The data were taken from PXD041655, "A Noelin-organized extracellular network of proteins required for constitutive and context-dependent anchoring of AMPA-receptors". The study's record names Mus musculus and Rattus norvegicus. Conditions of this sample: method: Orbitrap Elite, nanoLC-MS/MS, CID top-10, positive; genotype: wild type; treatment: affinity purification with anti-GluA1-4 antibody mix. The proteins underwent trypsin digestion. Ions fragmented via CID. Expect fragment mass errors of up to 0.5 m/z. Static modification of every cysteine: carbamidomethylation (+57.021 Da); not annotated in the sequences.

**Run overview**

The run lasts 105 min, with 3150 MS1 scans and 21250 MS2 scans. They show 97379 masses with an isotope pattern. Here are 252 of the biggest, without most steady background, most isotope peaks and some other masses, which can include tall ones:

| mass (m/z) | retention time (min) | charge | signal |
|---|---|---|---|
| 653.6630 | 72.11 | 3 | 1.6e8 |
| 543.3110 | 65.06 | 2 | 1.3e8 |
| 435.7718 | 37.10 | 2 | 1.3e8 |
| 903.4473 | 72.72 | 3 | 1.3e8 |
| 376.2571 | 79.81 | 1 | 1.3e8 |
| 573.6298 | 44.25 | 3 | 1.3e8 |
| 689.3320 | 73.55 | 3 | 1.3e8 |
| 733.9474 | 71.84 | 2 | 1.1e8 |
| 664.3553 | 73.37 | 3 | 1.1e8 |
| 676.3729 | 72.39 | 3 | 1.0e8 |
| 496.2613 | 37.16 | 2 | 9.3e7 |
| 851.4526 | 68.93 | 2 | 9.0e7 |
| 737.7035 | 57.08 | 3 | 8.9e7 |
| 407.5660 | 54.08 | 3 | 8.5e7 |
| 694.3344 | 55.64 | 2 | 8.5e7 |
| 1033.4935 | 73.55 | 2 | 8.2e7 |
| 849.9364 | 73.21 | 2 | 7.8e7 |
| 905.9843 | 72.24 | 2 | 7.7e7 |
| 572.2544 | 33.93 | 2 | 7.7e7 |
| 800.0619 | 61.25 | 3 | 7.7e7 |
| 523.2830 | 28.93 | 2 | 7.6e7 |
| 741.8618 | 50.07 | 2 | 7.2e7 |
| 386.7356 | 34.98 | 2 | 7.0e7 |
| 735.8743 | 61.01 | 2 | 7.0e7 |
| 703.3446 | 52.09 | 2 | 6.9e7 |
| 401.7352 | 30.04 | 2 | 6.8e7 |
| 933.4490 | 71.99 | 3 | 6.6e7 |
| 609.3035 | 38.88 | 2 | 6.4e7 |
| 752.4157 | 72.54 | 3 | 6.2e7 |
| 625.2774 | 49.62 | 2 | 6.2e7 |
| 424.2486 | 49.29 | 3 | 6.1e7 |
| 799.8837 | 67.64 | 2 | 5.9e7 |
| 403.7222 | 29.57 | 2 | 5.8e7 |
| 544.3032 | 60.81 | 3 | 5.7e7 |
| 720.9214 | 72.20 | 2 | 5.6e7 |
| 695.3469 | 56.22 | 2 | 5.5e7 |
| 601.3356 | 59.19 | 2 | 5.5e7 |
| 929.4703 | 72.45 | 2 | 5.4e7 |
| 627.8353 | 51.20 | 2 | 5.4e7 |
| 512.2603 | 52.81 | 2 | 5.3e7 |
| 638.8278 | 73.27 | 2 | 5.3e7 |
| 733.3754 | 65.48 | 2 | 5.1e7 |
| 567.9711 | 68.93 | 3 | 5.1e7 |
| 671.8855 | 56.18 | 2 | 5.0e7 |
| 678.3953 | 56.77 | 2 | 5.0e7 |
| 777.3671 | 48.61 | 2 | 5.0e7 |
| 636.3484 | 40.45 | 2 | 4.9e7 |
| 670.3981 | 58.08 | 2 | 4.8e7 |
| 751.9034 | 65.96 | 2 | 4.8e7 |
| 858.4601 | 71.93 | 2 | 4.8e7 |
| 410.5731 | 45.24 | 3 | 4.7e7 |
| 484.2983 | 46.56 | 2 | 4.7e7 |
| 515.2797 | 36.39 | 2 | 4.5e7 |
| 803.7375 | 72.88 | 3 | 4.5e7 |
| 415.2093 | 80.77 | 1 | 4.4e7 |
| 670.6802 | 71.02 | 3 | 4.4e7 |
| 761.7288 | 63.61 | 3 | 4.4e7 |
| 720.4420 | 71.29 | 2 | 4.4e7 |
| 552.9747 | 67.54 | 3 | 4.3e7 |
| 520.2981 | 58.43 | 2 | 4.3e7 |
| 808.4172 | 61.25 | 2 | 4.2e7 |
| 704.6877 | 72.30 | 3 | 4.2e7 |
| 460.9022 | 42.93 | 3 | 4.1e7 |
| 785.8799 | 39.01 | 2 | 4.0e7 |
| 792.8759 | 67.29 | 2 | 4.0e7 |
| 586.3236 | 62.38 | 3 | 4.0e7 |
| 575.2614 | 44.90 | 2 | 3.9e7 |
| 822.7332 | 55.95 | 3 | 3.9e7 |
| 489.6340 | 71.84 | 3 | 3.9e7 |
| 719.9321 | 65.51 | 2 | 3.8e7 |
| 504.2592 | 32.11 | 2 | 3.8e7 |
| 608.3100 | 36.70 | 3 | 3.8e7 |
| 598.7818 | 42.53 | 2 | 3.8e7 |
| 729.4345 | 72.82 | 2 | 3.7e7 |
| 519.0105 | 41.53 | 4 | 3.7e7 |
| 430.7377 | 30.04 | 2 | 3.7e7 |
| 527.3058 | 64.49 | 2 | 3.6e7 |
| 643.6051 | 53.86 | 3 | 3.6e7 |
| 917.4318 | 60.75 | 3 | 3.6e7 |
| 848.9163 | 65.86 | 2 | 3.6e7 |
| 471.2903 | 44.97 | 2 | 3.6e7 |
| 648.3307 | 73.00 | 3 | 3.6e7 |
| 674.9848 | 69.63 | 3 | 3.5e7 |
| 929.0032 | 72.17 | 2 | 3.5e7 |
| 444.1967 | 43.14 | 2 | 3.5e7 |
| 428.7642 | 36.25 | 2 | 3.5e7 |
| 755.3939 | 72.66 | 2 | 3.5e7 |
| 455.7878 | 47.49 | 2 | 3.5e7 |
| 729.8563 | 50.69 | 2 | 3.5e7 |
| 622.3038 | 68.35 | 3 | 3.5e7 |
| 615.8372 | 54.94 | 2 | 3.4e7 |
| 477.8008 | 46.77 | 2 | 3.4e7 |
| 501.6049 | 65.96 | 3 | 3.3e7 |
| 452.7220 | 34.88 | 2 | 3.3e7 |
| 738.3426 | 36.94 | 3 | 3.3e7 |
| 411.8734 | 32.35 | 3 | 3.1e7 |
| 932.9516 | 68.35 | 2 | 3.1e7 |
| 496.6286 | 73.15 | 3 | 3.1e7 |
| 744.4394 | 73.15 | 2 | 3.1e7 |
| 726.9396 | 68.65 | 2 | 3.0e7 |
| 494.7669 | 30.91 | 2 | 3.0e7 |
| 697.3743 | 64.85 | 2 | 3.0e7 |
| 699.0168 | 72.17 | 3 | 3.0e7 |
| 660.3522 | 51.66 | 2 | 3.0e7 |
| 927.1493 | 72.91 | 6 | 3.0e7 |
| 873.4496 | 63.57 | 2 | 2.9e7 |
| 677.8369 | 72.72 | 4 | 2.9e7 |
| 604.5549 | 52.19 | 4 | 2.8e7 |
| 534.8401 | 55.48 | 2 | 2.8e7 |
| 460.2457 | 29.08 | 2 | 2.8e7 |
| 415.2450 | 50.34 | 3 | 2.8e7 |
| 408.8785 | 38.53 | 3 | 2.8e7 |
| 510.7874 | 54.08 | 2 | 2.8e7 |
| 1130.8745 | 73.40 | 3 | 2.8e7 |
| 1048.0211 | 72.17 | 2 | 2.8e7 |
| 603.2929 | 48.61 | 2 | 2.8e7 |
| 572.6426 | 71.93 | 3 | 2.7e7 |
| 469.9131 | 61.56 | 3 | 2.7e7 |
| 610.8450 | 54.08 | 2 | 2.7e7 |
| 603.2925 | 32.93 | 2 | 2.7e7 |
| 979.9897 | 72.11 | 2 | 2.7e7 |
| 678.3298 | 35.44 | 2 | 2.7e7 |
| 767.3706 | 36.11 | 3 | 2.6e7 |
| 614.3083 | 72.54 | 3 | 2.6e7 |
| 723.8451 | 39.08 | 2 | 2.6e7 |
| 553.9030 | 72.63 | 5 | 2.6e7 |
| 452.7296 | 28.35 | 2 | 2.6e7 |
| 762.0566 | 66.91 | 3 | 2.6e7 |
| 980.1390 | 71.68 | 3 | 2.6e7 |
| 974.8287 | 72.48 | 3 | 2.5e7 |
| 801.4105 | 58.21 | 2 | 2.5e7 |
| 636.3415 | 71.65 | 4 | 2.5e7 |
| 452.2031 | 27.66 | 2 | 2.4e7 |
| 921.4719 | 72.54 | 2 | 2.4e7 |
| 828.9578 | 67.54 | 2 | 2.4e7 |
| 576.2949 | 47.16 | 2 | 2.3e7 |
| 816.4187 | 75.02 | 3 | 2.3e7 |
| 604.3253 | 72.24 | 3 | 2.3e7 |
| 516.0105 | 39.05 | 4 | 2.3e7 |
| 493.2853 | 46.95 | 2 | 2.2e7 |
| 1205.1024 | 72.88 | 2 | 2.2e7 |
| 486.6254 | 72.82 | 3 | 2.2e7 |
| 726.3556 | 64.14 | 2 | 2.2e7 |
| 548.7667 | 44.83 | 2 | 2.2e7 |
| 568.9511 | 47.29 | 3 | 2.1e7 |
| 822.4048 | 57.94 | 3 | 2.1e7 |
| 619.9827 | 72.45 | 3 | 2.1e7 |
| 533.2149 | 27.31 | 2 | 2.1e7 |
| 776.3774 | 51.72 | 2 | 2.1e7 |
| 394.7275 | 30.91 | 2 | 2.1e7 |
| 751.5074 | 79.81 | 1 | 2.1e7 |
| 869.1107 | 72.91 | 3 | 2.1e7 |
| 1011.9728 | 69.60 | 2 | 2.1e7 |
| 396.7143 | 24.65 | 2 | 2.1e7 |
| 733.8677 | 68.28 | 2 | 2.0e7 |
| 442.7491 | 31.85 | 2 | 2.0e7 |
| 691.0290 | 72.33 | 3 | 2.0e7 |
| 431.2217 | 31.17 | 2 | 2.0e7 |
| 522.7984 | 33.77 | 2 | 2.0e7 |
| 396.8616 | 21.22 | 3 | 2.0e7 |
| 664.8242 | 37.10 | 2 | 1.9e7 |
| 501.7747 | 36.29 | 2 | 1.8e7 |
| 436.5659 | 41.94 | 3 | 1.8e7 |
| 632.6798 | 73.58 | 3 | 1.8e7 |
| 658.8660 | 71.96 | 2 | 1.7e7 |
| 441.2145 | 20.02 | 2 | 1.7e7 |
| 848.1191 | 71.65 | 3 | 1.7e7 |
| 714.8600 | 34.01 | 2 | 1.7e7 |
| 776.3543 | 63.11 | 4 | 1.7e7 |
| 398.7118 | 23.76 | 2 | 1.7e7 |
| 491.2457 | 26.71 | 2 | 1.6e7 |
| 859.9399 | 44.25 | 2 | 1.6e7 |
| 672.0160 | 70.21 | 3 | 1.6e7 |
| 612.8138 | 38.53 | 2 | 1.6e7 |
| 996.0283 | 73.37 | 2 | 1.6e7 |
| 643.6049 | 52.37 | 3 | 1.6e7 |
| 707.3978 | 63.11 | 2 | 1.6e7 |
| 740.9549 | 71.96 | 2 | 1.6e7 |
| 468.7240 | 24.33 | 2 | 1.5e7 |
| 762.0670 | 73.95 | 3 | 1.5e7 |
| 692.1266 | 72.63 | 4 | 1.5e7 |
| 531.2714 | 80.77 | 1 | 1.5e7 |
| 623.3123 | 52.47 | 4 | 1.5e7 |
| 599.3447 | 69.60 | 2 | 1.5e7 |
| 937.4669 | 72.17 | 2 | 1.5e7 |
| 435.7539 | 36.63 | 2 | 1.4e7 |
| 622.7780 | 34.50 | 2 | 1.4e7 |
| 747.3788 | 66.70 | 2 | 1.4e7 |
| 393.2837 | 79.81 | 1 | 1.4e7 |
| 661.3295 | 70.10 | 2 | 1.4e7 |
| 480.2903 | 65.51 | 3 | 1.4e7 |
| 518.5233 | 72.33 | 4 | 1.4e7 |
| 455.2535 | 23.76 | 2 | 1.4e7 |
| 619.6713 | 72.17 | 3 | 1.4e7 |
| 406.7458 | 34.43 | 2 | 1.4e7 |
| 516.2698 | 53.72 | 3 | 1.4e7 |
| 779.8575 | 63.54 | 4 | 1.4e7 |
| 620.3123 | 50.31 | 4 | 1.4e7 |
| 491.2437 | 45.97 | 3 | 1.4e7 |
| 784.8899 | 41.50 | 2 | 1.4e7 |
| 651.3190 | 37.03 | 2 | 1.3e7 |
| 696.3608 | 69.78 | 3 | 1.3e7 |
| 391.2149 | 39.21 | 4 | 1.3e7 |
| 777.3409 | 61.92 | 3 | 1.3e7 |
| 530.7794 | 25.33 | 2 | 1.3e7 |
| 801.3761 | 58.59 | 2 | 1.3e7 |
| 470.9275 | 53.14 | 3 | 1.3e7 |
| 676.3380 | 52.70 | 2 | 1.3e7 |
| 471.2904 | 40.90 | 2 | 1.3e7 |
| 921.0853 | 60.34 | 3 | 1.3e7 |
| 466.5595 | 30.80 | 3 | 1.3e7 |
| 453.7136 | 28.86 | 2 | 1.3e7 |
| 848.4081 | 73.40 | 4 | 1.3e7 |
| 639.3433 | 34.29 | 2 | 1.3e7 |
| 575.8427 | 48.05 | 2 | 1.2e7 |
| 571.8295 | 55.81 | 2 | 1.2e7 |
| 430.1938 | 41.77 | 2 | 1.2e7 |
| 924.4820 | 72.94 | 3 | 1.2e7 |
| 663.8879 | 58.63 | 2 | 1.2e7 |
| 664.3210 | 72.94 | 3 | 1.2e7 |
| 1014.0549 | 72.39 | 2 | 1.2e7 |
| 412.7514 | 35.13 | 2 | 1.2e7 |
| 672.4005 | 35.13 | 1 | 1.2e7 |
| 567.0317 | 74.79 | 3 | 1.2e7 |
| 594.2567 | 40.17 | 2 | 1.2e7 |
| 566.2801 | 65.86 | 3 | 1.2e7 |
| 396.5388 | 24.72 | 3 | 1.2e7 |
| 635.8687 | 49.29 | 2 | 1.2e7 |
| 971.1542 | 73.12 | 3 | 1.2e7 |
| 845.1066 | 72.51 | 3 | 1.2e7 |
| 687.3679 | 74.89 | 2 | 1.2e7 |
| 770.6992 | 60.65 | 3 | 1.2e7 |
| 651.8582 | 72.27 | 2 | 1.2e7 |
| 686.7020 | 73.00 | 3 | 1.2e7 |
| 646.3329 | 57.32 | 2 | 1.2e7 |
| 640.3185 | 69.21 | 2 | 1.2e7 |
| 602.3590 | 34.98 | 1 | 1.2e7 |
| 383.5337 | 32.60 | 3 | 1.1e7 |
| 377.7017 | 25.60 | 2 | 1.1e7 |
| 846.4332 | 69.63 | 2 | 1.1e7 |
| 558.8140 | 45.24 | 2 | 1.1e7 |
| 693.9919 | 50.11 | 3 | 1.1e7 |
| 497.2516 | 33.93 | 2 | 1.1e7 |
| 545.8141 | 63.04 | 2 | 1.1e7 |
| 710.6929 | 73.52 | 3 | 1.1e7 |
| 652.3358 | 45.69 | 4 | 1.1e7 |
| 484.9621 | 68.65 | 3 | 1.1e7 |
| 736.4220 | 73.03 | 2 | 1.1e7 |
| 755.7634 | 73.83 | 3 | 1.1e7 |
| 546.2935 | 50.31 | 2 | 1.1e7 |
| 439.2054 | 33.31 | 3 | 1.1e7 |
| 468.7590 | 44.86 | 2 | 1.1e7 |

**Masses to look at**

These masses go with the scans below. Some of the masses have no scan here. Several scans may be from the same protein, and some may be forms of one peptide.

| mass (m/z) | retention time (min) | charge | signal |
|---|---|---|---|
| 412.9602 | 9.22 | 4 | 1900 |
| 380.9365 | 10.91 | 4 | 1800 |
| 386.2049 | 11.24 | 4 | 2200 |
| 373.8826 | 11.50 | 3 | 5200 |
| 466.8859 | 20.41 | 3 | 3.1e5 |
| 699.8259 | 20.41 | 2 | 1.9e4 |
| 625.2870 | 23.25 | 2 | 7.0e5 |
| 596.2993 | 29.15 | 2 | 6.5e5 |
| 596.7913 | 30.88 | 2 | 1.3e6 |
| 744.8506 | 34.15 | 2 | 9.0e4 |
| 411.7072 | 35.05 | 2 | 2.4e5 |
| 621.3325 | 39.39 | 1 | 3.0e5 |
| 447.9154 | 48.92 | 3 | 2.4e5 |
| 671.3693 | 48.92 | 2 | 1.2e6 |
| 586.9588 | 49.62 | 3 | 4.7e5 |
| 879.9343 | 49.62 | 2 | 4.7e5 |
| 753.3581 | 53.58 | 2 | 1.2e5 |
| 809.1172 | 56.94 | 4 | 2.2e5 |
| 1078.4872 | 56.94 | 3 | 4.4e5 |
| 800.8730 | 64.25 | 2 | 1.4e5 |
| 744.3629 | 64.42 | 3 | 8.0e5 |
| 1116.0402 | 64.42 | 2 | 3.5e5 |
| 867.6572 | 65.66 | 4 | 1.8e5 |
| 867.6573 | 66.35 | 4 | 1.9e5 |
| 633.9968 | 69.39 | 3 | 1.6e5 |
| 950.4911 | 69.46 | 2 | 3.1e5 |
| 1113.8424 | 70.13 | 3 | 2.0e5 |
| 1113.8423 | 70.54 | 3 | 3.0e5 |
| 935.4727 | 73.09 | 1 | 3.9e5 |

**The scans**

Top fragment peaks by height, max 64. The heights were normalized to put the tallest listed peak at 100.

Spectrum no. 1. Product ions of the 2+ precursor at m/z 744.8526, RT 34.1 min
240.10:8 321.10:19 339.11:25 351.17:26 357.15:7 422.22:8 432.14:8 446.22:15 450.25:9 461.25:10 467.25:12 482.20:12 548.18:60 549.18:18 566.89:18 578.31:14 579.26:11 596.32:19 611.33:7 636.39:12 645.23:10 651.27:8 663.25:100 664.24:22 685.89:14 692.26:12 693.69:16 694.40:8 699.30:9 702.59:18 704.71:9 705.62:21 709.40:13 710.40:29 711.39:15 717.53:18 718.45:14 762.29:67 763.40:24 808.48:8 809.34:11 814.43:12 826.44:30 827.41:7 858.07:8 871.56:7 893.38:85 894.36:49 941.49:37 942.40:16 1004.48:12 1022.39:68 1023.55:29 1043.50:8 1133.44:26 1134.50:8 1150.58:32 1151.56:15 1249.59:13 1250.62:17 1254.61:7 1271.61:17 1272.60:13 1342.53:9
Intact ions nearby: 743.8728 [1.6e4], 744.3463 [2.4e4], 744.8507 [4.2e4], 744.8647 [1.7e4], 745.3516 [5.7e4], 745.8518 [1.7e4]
First choice: [Gln->pyro-Glu]-QKVQEMVDSNEAK (confident)
What each peak is: 240.10 -> b2; 321.10 -> b3-H2O; 339.11 -> b3; 450.25 -> b4-NH3; 461.25 -> y4; 467.25 -> b4; 548.18 -> y5; 549.18 -> y5 13C; 578.31 -> b5-H2O; 596.32 -> b5; 636.39 -> b11²⁺; 645.23 -> y6-H2O; 663.25 -> y6; 664.24 -> y6 13C; 709.40 -> b6-H2O; 710.40 -> b6-NH3; 711.39 -> b6-NH3 13C; 762.29 -> y7; 763.40 -> y7 13C; 808.48 -> b7-H2O; 809.34 -> b7-NH3; 826.44 -> b7; 827.41 -> b7 13C; 893.38 -> y8; 894.36 -> y8 13C; 941.49 -> b8; 942.40 -> b8 13C; 1004.48 -> y9-H2O; 1022.39 -> y9; 1023.55 -> y9 13C; 1133.44 -> y10-NH3; 1134.50 -> y10-NH3 13C; 1150.58 -> y10; 1151.56 -> y10 13C; 1249.59 -> y11; 1254.61 -> b11-NH3; 1271.61 -> b11; 1272.60 -> b11 13C; 1342.53 -> b12

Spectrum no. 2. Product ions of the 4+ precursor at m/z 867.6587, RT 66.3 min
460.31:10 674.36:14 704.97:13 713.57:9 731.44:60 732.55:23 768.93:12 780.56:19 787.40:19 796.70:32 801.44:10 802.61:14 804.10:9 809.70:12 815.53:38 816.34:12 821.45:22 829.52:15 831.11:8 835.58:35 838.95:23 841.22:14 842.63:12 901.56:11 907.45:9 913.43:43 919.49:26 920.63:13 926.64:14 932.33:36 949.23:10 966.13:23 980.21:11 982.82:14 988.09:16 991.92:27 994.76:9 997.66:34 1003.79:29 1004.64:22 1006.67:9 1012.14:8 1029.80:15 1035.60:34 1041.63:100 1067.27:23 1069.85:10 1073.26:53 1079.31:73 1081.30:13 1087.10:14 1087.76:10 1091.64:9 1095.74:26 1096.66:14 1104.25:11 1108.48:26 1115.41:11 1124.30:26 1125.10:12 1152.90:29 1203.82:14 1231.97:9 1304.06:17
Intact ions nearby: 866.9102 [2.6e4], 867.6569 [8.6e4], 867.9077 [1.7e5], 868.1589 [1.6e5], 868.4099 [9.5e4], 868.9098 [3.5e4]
First choice: KEAESCDCLQGFQLTHSLGGGTGS[Formyl]GMGTLLISK (doubtful) / KEAESCDCLQGFQLTHS[Formyl]LGGGTGSGMGTLLISK (doubtful) / [Formyl]-KEAESCDCLQGFQLTHSLGGGTGSGMGTLLISK (doubtful) / KEAES[Formyl]CDCLQGFQLTHSLGGGTGSGMGTLLISK (doubtful)
What each peak is (best match): 460.31 -> y4; 674.36 -> y6; 713.57 -> b12²⁺ or y7-H2O; 731.44 -> y7; 732.55 -> y7 13C; 901.56 -> y19²⁺ or y9-H2O; 913.43 -> b26³⁺; 919.49 -> y9; 920.63 -> y9 13C; 932.33 -> b27³⁺; 980.21 -> b8; 1079.31 -> b31³⁺; 1091.64 -> y11; 1095.74 -> y22²⁺; 1124.30 -> y23²⁺

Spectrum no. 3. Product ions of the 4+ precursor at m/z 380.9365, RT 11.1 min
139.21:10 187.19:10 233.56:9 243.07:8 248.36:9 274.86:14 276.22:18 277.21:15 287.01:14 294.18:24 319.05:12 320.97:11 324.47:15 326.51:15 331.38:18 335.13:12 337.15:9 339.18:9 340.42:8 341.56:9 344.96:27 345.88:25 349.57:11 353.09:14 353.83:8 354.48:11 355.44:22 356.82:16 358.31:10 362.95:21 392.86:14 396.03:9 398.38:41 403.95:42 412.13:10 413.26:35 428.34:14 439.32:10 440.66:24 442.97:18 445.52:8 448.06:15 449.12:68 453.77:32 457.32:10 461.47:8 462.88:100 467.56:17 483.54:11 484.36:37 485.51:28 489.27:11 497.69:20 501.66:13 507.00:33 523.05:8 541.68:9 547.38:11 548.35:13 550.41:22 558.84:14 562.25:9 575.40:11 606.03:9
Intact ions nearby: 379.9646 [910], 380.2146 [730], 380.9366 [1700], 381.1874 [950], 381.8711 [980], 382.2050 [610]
First choice: RHQSDGNEIAHTR (confident)
What each peak is: 276.22 -> y2; 294.18 -> b2; 398.38 -> b7²⁺; 413.26 -> y3; 449.12 -> y8²⁺; 453.77 -> b8-H2O²⁺; 462.88 -> b8²⁺; 484.36 -> y4; 507.00 -> y9²⁺; 550.41 -> y10²⁺

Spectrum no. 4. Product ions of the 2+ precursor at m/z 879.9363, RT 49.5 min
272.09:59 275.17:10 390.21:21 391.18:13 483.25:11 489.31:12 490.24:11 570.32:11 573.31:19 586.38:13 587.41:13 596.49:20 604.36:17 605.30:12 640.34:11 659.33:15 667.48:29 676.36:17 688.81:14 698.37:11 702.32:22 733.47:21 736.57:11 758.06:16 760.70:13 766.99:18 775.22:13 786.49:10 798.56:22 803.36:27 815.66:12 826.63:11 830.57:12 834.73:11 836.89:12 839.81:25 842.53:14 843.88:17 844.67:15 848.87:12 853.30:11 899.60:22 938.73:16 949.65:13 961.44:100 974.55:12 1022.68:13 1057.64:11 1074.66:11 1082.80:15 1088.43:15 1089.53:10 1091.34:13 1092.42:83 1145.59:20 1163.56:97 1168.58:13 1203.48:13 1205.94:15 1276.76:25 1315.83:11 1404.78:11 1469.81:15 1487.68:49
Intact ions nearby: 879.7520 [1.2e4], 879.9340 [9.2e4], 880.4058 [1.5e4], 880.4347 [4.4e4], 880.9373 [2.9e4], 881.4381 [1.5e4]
First choice: LLQQLAMTGTEEGDPR (confident)
What each peak is: 272.09 -> y2; 483.25 -> b4; 573.31 -> y5; 596.49 -> b5; 667.48 -> b6; 702.32 -> y6; 766.99 -> y14²⁺; 798.56 -> b7; 803.36 -> y7; 899.60 -> b8; 961.44 -> y9; 1057.64 -> b10; 1092.42 -> y10; 1145.59 -> y11-H2O; 1163.56 -> y11; 1168.58 -> b11-H2O; 1276.76 -> y12; 1315.83 -> b12; 1404.78 -> y13; 1469.81 -> b14-H2O; 1487.68 -> b14

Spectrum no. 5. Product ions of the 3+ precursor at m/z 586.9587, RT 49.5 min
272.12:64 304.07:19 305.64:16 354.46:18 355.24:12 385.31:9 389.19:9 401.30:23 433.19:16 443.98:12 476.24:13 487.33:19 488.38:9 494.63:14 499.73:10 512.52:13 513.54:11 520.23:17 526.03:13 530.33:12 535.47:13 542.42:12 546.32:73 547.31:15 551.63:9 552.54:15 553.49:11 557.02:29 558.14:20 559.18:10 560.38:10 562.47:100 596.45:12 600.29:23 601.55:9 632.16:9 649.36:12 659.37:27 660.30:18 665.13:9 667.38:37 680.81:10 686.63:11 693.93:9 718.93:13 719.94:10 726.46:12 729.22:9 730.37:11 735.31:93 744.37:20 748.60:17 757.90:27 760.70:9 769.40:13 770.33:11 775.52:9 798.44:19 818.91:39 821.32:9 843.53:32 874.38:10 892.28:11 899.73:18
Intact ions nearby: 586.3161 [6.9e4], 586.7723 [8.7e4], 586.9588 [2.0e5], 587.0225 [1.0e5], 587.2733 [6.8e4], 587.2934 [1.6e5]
The same neutral mass as scan 4, in a different charge state and at about the same time. Shared peaks include that scan's b5, b6, b7 and y2.
First choice: LLQQLAMTGTEEGDPR (fairly confident)
What each peak is: 272.12 -> y2; 596.45 -> b5; 649.36 -> b6-H2O or b12-H2O²⁺; 667.38 -> b6; 735.31 -> b14-H2O²⁺; 744.37 -> b14²⁺; 798.44 -> b7

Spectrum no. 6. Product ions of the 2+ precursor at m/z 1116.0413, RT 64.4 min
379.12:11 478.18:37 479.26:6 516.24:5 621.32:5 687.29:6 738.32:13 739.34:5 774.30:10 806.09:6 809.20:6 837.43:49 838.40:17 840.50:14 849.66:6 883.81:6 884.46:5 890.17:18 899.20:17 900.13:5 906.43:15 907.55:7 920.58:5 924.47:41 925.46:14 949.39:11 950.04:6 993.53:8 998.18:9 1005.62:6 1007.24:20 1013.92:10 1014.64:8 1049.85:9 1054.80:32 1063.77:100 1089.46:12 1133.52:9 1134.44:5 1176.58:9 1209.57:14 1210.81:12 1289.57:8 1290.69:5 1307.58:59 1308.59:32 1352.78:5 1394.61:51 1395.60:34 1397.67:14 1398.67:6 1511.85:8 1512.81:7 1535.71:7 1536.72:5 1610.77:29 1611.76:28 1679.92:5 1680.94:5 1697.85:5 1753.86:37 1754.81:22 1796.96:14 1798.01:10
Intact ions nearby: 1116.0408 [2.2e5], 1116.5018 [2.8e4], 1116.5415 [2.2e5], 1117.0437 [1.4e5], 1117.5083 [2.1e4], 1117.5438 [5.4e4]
First choice: AVHAVPYVSPGMGMNVSVTDLS (confident)
What each peak is: 379.12 -> b4; 478.18 -> b5; 479.26 -> b5 13C; 516.24 -> y5-H2O; 621.32 -> y6; 738.32 -> b7; 739.34 -> b7 13C; 837.43 -> b8; 838.40 -> b8 13C; 840.50 -> b17-H2O²⁺; 899.20 -> b18²⁺; 906.43 -> b9-H2O; 907.55 -> b9-H2O 13C; 924.47 -> b9; 925.46 -> b9 13C; 949.39 -> b19²⁺; 993.53 -> a10; 1007.24 -> b20²⁺; 1063.77 -> b21²⁺; 1209.57 -> b12; 1289.57 -> y13-H2O; 1290.69 -> y13-H2O 13C; 1307.58 -> y13; 1308.59 -> y13 13C; 1394.61 -> y14; 1395.60 -> y14 13C; 1397.67 -> b14; 1398.67 -> b14 13C; 1610.77 -> b16; 1611.76 -> b16 13C; 1679.92 -> b17-H2O; 1680.94 -> b17-H2O 13C; 1697.85 -> b17; 1753.86 -> y17; 1754.81 -> y17 13C; 1796.96 -> b18; 1798.01 -> b18 13C

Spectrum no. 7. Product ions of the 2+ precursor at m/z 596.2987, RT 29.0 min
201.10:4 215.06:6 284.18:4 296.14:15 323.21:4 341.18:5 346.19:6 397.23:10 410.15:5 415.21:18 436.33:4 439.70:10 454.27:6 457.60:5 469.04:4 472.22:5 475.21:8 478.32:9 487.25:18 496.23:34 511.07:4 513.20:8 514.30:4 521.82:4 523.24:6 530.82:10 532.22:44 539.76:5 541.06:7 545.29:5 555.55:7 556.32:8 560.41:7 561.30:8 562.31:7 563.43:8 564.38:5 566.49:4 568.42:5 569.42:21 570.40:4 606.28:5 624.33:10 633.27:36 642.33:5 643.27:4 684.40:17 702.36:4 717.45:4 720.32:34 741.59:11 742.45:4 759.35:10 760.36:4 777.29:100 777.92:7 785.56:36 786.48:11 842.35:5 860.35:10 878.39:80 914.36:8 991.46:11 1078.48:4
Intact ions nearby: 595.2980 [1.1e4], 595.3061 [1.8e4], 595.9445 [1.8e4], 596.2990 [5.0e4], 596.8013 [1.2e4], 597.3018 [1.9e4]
First choice: LSITGSTGENGR (confident)
What each peak is: 201.10 -> b2; 215.06 -> y2-NH3; 296.14 -> b3-H2O; 346.19 -> y3; 397.23 -> b4-H2O; 415.21 -> b4; 439.70 -> y9²⁺; 454.27 -> b5-H2O; 472.22 -> b5; 475.21 -> y4; 487.25 -> y10-H2O²⁺; 496.23 -> y10²⁺; 530.82 -> y11-H2O²⁺; 532.22 -> y5; 539.76 -> y11²⁺; 633.27 -> y6; 642.33 -> b7-H2O; 702.36 -> y7-H2O; 717.45 -> b8; 720.32 -> y7; 759.35 -> y8-H2O; 777.29 -> y8; 860.35 -> y9-H2O; 878.39 -> y9; 991.46 -> y10; 1078.48 -> y11

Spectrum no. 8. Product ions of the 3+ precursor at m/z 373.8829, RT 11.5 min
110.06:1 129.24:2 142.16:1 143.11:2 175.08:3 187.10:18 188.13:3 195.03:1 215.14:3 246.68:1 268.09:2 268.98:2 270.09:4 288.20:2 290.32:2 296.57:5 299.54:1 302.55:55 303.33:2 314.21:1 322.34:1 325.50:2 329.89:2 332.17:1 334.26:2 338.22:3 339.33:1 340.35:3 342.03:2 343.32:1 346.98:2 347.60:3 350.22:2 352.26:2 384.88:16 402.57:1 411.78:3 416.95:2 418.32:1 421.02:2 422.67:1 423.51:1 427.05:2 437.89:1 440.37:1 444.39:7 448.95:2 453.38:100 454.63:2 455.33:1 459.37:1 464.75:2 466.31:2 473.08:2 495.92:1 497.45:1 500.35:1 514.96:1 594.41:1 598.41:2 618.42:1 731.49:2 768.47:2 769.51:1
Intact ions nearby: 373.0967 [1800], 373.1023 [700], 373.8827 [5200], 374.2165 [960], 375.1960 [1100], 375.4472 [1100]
First choice: TIHGLASHKR (confident)
What each peak is: 175.08 -> y1; 187.10 -> a2; 215.14 -> b2; 288.20 -> b6-H2O²⁺; 302.55 -> y8³⁺; 384.88 -> y7²⁺; 444.39 -> y8-H2O²⁺; 453.38 -> y8²⁺; 598.41 -> y5

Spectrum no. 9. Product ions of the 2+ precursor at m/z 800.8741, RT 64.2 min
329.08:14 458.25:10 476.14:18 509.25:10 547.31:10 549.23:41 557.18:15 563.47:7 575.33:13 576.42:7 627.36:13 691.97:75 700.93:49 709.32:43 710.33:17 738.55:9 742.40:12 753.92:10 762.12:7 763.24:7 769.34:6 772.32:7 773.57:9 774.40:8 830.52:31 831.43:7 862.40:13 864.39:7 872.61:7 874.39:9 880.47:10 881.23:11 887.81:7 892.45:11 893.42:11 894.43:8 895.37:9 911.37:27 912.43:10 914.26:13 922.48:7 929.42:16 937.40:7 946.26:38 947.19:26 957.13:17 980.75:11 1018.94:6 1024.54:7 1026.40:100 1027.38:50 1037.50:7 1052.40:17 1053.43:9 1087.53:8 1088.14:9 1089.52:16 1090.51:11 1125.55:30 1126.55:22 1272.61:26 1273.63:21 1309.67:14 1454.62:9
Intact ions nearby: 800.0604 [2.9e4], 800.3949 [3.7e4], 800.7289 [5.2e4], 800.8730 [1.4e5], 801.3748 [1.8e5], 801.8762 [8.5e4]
First choice: none found

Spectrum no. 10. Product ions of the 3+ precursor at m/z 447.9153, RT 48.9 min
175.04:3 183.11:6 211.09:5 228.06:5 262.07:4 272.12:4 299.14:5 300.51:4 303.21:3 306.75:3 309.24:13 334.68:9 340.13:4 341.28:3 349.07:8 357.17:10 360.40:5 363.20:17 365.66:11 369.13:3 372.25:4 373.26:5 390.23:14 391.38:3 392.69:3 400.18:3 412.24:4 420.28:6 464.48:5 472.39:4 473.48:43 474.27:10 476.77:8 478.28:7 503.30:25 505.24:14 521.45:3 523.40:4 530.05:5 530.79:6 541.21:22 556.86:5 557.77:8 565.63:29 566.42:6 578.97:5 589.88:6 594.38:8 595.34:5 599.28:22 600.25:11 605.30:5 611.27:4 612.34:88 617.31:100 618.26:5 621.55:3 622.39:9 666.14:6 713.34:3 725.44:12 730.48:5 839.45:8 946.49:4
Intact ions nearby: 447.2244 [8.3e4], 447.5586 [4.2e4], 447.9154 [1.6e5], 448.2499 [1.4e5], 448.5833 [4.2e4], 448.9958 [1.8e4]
First choice: VQIAEAINLQDK (confident)
What each peak is: 211.09 -> b2-NH3; 228.06 -> b2; 262.07 -> y2; 306.75 -> b6²⁺; 309.24 -> y5²⁺; 357.17 -> y6-NH3²⁺ or y6-H2O²⁺; 363.20 -> b7²⁺; 365.66 -> y6²⁺; 390.23 -> y3; 391.38 -> y3 13C; 412.24 -> b4; 420.28 -> b8²⁺; 476.77 -> b9²⁺; 503.30 -> y4; 541.21 -> b5; 557.77 -> y10²⁺; 594.38 -> b6-H2O; 599.28 -> y5-H2O; 600.25 -> y5-H2O 13C; 612.34 -> b6; 617.31 -> y5; 618.26 -> y5 13C; 725.44 -> b7; 730.48 -> y6; 839.45 -> b8

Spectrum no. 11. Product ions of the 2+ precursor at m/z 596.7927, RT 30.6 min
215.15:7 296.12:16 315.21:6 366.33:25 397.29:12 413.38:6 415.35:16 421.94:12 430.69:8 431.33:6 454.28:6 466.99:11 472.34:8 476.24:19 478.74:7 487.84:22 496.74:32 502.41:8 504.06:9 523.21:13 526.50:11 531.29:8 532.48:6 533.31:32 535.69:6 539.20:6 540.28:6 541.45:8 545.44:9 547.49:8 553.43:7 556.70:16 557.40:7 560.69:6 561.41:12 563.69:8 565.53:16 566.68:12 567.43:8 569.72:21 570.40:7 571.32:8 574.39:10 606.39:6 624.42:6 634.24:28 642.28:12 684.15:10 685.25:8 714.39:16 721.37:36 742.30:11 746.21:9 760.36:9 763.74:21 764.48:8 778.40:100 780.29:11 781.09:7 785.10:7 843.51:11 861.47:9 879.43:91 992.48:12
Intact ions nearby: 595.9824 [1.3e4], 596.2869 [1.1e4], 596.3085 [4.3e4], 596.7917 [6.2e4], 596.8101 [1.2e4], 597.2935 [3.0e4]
First choice: LSITGSTGEN[Deamidated]GR (fairly confident)
What each peak is: 215.15 -> y2-NH3; 397.29 -> b4-H2O; 415.35 -> b4; 454.28 -> b5-H2O; 472.34 -> b5; 476.24 -> y4; 496.74 -> y10²⁺; 533.31 -> y5; 540.28 -> y11²⁺; 541.45 -> b6-H2O; 634.24 -> y6; 721.37 -> y7; 760.36 -> y8-H2O; 778.40 -> y8; 879.43 -> y9; 992.48 -> y10

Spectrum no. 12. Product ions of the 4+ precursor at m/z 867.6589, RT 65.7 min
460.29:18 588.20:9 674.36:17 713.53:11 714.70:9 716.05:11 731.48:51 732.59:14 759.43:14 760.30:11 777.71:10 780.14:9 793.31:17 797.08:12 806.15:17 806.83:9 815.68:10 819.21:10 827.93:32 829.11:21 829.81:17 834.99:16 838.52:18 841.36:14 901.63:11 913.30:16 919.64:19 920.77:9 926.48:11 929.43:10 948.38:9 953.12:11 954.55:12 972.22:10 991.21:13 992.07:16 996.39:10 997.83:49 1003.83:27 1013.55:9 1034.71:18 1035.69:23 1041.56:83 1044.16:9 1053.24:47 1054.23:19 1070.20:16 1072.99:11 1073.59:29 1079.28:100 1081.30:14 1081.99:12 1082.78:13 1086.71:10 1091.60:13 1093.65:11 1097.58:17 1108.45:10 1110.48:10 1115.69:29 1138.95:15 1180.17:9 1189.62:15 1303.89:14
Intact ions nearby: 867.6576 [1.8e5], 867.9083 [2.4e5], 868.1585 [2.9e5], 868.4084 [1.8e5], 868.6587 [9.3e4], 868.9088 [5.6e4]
First choice: KEAESCDCLQGFQLTHSLGGGTGS[Formyl]GMGTLLISK (fairly confident)
What each peak is: 460.29 -> y4; 674.36 -> y6; 713.53 -> b12²⁺ or y7-H2O; 731.48 -> y7; 732.59 -> y7 13C; 901.63 -> y19²⁺; 919.64 -> y9; 920.77 -> y9 13C; 953.12 -> b16²⁺; 996.39 -> b17²⁺; 1034.71 -> y10; 1041.56 -> b30³⁺ or y30-H2O³⁺; 1053.24 -> b18²⁺; 1079.28 -> b31³⁺; 1091.60 -> y11; 1303.89 -> b25²⁺

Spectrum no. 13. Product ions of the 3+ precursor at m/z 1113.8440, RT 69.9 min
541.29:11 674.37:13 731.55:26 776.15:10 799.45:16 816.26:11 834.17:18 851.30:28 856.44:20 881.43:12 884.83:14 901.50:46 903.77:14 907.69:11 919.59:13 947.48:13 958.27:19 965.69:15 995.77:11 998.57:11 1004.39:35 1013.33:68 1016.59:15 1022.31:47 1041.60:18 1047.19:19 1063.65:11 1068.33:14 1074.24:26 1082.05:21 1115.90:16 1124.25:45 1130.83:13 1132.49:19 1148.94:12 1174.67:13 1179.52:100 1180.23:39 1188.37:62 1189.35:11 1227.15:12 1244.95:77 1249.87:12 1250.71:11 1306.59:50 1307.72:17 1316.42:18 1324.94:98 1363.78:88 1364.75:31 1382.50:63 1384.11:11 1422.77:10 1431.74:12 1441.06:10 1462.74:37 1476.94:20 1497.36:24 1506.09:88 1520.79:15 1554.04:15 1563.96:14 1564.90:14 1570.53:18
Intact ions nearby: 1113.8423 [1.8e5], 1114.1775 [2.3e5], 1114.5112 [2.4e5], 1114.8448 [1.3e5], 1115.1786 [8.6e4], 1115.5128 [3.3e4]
Against scan 12, this peptide measures about 128.10 Da lighter. The peaks in common include scan 12's y7, y9 and y19²⁺.
First choice: EAESCDCLQGFQLTHSLGGGTGS[Formyl]GMGTLLISK (tentative) / EAESCDCLQGFQLTHSLGGGT[Formyl]GSGMGTLLISK (doubtful)
What each peak is (best match): 674.37 -> y6 or b6-H2O; 731.55 -> y7; 851.30 -> y18²⁺; 901.50 -> y19²⁺; 919.59 -> y9; 947.48 -> b8-H2O; 958.27 -> y20²⁺; 1004.39 -> y29³⁺; 1016.59 -> y10-H2O; 1022.31 -> y21²⁺; 1124.25 -> y23²⁺; 1132.49 -> b10-H2O; 1174.67 -> y12-H2O; 1188.37 -> y24²⁺; 1244.95 -> y25²⁺; 1249.87 -> y13; 1250.71 -> y13 13C; 1306.59 -> y14; 1307.72 -> y14 13C; 1324.94 -> y26²⁺; 1363.78 -> y15; 1364.75 -> y15 13C; 1382.50 -> y27²⁺; 1384.11 -> b27²⁺; 1431.74 -> b28-H2O²⁺; 1441.06 -> b28²⁺; 1476.94 -> y16; 1506.09 -> y29²⁺; 1554.04 -> b30²⁺; 1563.96 -> y17; 1564.90 -> y17 13C; 1570.53 -> y30²⁺

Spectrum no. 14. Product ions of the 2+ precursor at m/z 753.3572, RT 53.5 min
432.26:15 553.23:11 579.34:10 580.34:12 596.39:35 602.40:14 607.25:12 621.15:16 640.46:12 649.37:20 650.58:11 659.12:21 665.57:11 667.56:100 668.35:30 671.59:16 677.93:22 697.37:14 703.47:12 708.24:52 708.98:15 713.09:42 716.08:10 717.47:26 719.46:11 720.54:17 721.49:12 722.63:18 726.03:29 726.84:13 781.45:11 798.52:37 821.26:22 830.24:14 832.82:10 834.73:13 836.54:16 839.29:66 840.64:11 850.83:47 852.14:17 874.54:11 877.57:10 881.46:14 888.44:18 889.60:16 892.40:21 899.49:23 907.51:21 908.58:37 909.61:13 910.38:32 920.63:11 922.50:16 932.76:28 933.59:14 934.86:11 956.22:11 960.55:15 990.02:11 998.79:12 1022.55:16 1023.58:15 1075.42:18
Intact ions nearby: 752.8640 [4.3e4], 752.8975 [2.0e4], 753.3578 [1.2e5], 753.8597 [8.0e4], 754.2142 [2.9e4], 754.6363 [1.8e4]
Compared with scan 5, the neutral mass is about 253.15 Da lighter. Shared peaks include that scan's b5, b6 and b7.
First choice: LLQQLAMTGTEEGD (fairly confident)
What each peak is: 579.34 -> b5-NH3; 596.39 -> b5; 607.25 -> y6; 649.37 -> b6-H2O; 667.56 -> b6; 708.24 -> y7; 781.45 -> b7-NH3; 798.52 -> b7; 821.26 -> y8-H2O; 839.29 -> y8; 881.46 -> b8-H2O; 899.49 -> b8; 910.38 -> y9

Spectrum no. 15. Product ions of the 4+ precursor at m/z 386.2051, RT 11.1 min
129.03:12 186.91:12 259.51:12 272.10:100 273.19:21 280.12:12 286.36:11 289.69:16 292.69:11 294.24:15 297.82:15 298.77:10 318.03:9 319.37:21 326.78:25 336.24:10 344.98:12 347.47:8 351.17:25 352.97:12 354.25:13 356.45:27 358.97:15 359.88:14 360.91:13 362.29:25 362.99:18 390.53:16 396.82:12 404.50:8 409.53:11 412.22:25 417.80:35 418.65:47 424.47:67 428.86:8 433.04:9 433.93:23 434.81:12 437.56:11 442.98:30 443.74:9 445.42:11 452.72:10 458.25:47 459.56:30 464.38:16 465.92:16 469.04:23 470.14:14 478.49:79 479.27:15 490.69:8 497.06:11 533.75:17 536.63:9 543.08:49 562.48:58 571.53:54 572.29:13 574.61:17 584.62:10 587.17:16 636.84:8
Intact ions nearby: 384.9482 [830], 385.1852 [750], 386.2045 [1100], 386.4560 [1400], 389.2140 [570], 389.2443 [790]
First choice: RHTHRPVAEGEPR (confident)
What each peak is: 272.10 -> y2; 294.24 -> b2 or y5²⁺; 424.47 -> b11³⁺; 442.98 -> b7²⁺; 458.25 -> y4; 478.49 -> b8²⁺; 543.08 -> b9²⁺; 562.48 -> b10-H2O²⁺; 571.53 -> b10²⁺; 587.17 -> y5

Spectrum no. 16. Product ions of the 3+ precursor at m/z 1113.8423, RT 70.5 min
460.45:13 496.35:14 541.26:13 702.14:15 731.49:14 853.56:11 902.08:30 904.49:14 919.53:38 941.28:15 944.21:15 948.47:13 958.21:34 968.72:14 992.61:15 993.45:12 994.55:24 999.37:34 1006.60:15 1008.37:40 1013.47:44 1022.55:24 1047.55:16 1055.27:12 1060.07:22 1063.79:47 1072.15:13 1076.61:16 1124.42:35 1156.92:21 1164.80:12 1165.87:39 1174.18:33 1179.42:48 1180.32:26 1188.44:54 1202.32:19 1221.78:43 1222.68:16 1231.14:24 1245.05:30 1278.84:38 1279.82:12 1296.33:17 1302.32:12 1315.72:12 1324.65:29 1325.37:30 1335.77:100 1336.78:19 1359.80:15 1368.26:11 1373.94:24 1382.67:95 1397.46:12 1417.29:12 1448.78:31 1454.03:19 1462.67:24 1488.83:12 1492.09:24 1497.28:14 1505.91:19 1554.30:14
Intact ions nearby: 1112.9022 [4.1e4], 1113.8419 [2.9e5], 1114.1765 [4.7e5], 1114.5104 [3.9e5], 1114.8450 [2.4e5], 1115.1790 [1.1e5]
Compared with scan 12, this peptide measures about 128.10 Da lighter. The peaks in common include scan 12's y4, y7 and y9.
First choice: EAES[Formyl]CDCLQGFQLTHSLGGGTGSGMGTLLISK (tentative) / EAESCDCLQGFQLTHS[Formyl]LGGGTGSGMGTLLISK (doubtful) / EAESCDCLQGFQLT[Formyl]HSLGGGTGSGMGTLLISK (doubtful)
What each peak is (best match): 460.45 -> y4; 731.49 -> y7; 919.53 -> y9; 944.21 -> y20²⁺; 1006.60 -> y10; 1008.37 -> y21²⁺; 1022.55 -> b18-H2O²⁺; 1047.55 -> y30³⁺; 1060.07 -> b19²⁺; 1063.79 -> y11; 1164.80 -> y12; 1174.18 -> y24²⁺; 1202.32 -> b23-H2O²⁺; 1221.78 -> y13; 1222.68 -> y13 13C; 1278.84 -> y14; 1279.82 -> y14 13C; 1296.33 -> b25-H2O²⁺; 1324.65 -> b26-H2O²⁺; 1335.77 -> y15; 1336.78 -> y15 13C; 1368.26 -> y27²⁺; 1505.91 -> y29²⁺

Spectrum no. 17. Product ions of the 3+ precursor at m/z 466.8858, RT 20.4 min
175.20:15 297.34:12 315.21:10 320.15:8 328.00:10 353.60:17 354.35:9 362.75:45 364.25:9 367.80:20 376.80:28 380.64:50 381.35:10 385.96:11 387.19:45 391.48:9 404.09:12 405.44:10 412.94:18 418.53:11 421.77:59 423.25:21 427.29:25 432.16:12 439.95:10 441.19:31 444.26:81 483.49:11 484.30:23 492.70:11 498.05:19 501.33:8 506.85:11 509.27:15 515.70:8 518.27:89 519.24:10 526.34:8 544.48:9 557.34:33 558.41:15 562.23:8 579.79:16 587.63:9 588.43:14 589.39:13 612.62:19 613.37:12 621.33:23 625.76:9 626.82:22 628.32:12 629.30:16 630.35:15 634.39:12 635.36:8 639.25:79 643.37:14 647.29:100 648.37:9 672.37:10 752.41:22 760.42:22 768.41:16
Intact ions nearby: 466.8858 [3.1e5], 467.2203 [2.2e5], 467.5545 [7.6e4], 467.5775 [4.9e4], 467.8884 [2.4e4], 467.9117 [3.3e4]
First choice: IGHDSELENQEK (fairly confident)
What each peak is: 320.15 -> b6²⁺; 376.80 -> b7²⁺; 380.64 -> y6²⁺; 387.19 -> y3-NH3; 423.25 -> b4; 441.19 -> b8²⁺; 501.33 -> y4-NH3; 518.27 -> y4; 519.24 -> y4 13C; 562.23 -> b10²⁺; 626.82 -> b11²⁺; 629.30 -> y5-H2O; 639.25 -> b6; 643.37 -> y11²⁺; 647.29 -> y5; 648.37 -> y5 13C; 752.41 -> b7; 760.42 -> y6

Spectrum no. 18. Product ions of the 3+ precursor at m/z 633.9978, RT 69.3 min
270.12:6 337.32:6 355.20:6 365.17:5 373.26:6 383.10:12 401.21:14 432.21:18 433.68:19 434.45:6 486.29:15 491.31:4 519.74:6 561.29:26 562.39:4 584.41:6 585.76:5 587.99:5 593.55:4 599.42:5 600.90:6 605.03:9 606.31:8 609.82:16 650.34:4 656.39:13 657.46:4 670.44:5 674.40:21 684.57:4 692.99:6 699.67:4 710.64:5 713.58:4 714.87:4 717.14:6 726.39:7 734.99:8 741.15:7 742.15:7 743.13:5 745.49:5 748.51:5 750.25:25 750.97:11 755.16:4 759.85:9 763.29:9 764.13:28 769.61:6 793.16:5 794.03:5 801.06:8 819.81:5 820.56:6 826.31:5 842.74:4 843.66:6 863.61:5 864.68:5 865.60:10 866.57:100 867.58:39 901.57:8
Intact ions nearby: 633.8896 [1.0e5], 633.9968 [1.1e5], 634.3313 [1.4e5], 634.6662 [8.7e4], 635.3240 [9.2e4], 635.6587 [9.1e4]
First choice: AVETPPMSSVNLLEGLSR (fairly confident)
What each peak is: 401.21 -> b4; 432.21 -> y4; 561.29 -> y5; 562.39 -> y5 13C; 587.99 -> y11²⁺; 605.03 -> b12-H2O²⁺; 656.39 -> y6-H2O; 674.40 -> y6; 726.39 -> b7; 734.99 -> b14²⁺; 750.25 -> y14²⁺; 763.29 -> b15²⁺; 801.06 -> y15²⁺; 865.60 -> y16²⁺; 901.57 -> y8

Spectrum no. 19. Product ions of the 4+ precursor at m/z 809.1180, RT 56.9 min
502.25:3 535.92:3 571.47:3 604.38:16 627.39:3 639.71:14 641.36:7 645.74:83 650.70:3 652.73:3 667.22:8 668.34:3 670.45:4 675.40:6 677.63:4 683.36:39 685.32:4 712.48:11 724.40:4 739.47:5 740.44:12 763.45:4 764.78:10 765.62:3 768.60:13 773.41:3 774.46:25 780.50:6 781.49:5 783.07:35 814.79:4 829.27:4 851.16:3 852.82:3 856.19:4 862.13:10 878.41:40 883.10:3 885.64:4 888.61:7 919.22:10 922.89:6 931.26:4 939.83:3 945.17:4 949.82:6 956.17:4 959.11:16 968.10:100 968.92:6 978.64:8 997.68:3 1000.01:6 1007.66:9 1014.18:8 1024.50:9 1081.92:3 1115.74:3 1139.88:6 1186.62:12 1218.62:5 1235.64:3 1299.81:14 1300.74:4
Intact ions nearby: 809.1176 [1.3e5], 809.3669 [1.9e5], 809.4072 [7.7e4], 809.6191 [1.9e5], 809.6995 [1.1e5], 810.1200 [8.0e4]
First choice: EEALQNISADDLPDSASQAAHPQDSAFSYR (confident)
What each peak is: 571.47 -> b5; 604.38 -> y10²⁺; 639.71 -> y11²⁺ or y18-H2O³⁺; 645.74 -> y18³⁺; 683.36 -> y19³⁺; 685.32 -> b6; 712.48 -> y6-H2O; 783.07 -> y14²⁺; 862.13 -> y16²⁺; 919.22 -> y17²⁺; 959.11 -> y18-H2O²⁺; 968.10 -> y18²⁺; 1024.50 -> y19²⁺; 1186.62 -> b11; 1218.62 -> y23²⁺; 1299.81 -> b12; 1300.74 -> b12 13C

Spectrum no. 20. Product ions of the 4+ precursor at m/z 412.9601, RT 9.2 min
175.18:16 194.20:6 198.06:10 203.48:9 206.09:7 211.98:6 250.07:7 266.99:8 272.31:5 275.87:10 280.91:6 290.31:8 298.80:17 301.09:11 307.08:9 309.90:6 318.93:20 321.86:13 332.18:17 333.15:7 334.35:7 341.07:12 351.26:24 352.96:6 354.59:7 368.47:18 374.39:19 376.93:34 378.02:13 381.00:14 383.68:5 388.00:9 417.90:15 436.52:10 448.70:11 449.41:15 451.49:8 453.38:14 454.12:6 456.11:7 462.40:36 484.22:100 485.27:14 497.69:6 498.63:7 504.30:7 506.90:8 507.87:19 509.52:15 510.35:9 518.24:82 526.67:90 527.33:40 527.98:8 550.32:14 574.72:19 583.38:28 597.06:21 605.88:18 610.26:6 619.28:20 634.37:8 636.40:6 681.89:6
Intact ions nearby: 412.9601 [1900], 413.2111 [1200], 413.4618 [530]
Relative to scan 3, the neutral mass is about 128.09 Da heavier. The peaks in common include that scan's y4, y8²⁺ and y9²⁺. Shifted by that mass, divided by the ion's charge: that scan's b7²⁺ to 462.40 (b8²⁺ here), b8²⁺ to 526.67 (b9²⁺ here).
First choice: KRHQSDGNEIAHTR (confident)
What each peak is: 175.18 -> y1; 376.93 -> b6²⁺; 449.41 -> y8²⁺; 462.40 -> b8²⁺; 484.22 -> y4; 485.27 -> y4 13C; 506.90 -> y9²⁺; 526.67 -> b9²⁺; 550.32 -> b4 or y10²⁺; 583.38 -> b10²⁺; 619.28 -> b5-H2O or b11²⁺

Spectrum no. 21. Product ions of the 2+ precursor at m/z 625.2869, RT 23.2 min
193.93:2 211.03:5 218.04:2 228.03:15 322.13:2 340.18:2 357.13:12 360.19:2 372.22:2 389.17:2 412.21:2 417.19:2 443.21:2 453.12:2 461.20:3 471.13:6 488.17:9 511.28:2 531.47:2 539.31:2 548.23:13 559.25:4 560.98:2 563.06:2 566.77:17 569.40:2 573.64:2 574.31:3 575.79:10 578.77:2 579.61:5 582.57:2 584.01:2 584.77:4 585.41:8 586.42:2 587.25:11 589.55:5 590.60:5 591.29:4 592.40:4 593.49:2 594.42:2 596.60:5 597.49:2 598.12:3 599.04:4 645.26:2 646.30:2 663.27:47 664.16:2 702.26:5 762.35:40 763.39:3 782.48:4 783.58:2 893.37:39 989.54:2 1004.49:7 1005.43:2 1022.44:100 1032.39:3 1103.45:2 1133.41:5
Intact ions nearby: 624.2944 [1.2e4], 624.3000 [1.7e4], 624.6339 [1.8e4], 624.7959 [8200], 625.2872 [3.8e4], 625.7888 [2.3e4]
Against scan 1, the neutral mass is about 239.13 Da lighter. The peaks in common include scan 1's y4, y5, y6, y7, y8 and y9. Shifted by that mass: that scan's b4 to 228.03 (b2 here), b5 to 357.13 (b3 here), b7 to 587.25 (b5 here), b8 to 702.26 (b6 here), b11 to 1032.39 (b9 here).
First choice: VQEMVDSNEAK (confident)
What each peak is: 211.03 -> b2-NH3; 218.04 -> y2; 228.03 -> b2; 340.18 -> b3-NH3; 357.13 -> b3; 461.20 -> y4; 471.13 -> b4-NH3; 488.17 -> b4; 548.23 -> y5; 559.25 -> a5; 566.77 -> y10-H2O²⁺; 575.79 -> y10²⁺; 587.25 -> b5; 645.26 -> y6-H2O; 646.30 -> y6-NH3; 663.27 -> y6; 664.16 -> y6 13C; 702.26 -> b6; 762.35 -> y7; 763.39 -> y7 13C; 893.37 -> y8; 1022.44 -> y9; 1032.39 -> b9; 1103.45 -> b10; 1133.41 -> y10-NH3

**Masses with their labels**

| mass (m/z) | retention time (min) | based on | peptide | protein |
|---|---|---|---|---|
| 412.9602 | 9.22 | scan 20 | KRHQSDGNEIAHTR | Sipa1l1 |
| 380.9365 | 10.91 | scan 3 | RHQSDGNEIAHTR | Sipa1l1 |
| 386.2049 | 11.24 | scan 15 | RHTHRPVAEGEPR | Cacna1a |
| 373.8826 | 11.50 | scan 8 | TIHGLASHKR | Map7 |
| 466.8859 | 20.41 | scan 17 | IGHDSELENQEK | - |
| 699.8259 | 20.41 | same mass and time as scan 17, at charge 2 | IGHDSELENQEK | - |
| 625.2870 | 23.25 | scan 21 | VQEMVDSNEAK | Gapvd1 |
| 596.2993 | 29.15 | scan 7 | LSITGSTGENGR | Gria2 (or a close relative) |
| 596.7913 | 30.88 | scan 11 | LSITGSTGEN[Deamidated]GR | Gria2 (or a close relative) |
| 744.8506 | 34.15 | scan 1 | [Gln->pyro-Glu]-QKVQEMVDSNEAK | Gapvd1 |
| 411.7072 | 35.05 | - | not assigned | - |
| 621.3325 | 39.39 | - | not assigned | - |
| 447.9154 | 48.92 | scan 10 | VQIAEAINLQDK | Gapvd1 |
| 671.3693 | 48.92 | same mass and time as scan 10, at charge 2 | VQIAEAINLQDK | Gapvd1 |
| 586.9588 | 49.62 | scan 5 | LLQQLAMTGTEEGDPR | Gapvd1 |
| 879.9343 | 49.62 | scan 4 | LLQQLAMTGTEEGDPR | Gapvd1 |
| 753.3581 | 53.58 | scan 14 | LLQQLAMTGTEEGD | Gapvd1 |
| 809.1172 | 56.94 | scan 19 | EEALQNISADDLPDSASQAAHPQDSAFSYR | Gapvd1 |
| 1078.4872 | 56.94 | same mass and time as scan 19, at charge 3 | EEALQNISADDLPDSASQAAHPQDSAFSYR | Gapvd1 |
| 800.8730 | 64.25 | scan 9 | not assigned | - |
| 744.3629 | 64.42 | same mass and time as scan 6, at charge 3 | AVHAVPYVSPGMGMNVSVTDLS | Gria2 (or a close relative) |
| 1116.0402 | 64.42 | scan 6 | AVHAVPYVSPGMGMNVSVTDLS | Gria2 (or a close relative) |
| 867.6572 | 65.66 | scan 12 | KEAESCDCLQGFQLTHSLGGGTGS[Formyl]GMGTLLISK | Tubb4b (or a close relative) |
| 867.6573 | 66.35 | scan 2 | KEAESCDCLQGFQLTHSLGGGTGS[Formyl]GMGTLLISK (only a guess) | Tubb4b (or a close relative), if the peptide is right |
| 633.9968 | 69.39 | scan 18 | AVETPPMSSVNLLEGLSR | Gapvd1 |
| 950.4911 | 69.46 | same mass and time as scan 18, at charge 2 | AVETPPMSSVNLLEGLSR | Gapvd1 |
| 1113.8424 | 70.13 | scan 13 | EAESCDCLQGFQLTHSLGGGTGS[Formyl]GMGTLLISK (site uncertain) | Tubb4b (or a close relative) |
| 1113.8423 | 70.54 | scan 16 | EAES[Formyl]CDCLQGFQLTHSLGGGTGSGMGTLLISK (uncertain) | Tubb4b (or a close relative), if the peptide is right |
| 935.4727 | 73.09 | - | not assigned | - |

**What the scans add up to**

- Scans 1, 4, 5, 10, 14, 18, 19 and 21: 7 peptides of GTPase-activating protein and VPS9 domain-containing protein 1 (Gapvd1, Q6PAR5). These scans cover residues 245-257, 347-362, 387-404, 1069-1098 and 1144-1155 of its 1458 residues.
- Scans 3 and 20: 2 peptides of Signal-induced proliferation-associated 1-like protein 1 (Sipa1l1, Q8C0T5). These scans cover residues 1483-1496 of its 1782 residues.
- Scans 6, 7 and 11: 2 peptides of Isoform 3 of Glutamate receptor 2 (Gria2, P23819-3). These scans cover residues 898-909 and 918-939 of its 939 residues. Each could also come from a close relative.
- Scans 12 and 13: 2 peptides of Tubulin beta-4B chain (Tubb4b, P68372). These scans cover residues 122-154 of its 445 residues. Each could also come from a close relative. Scans 2 and 16 may belong here too.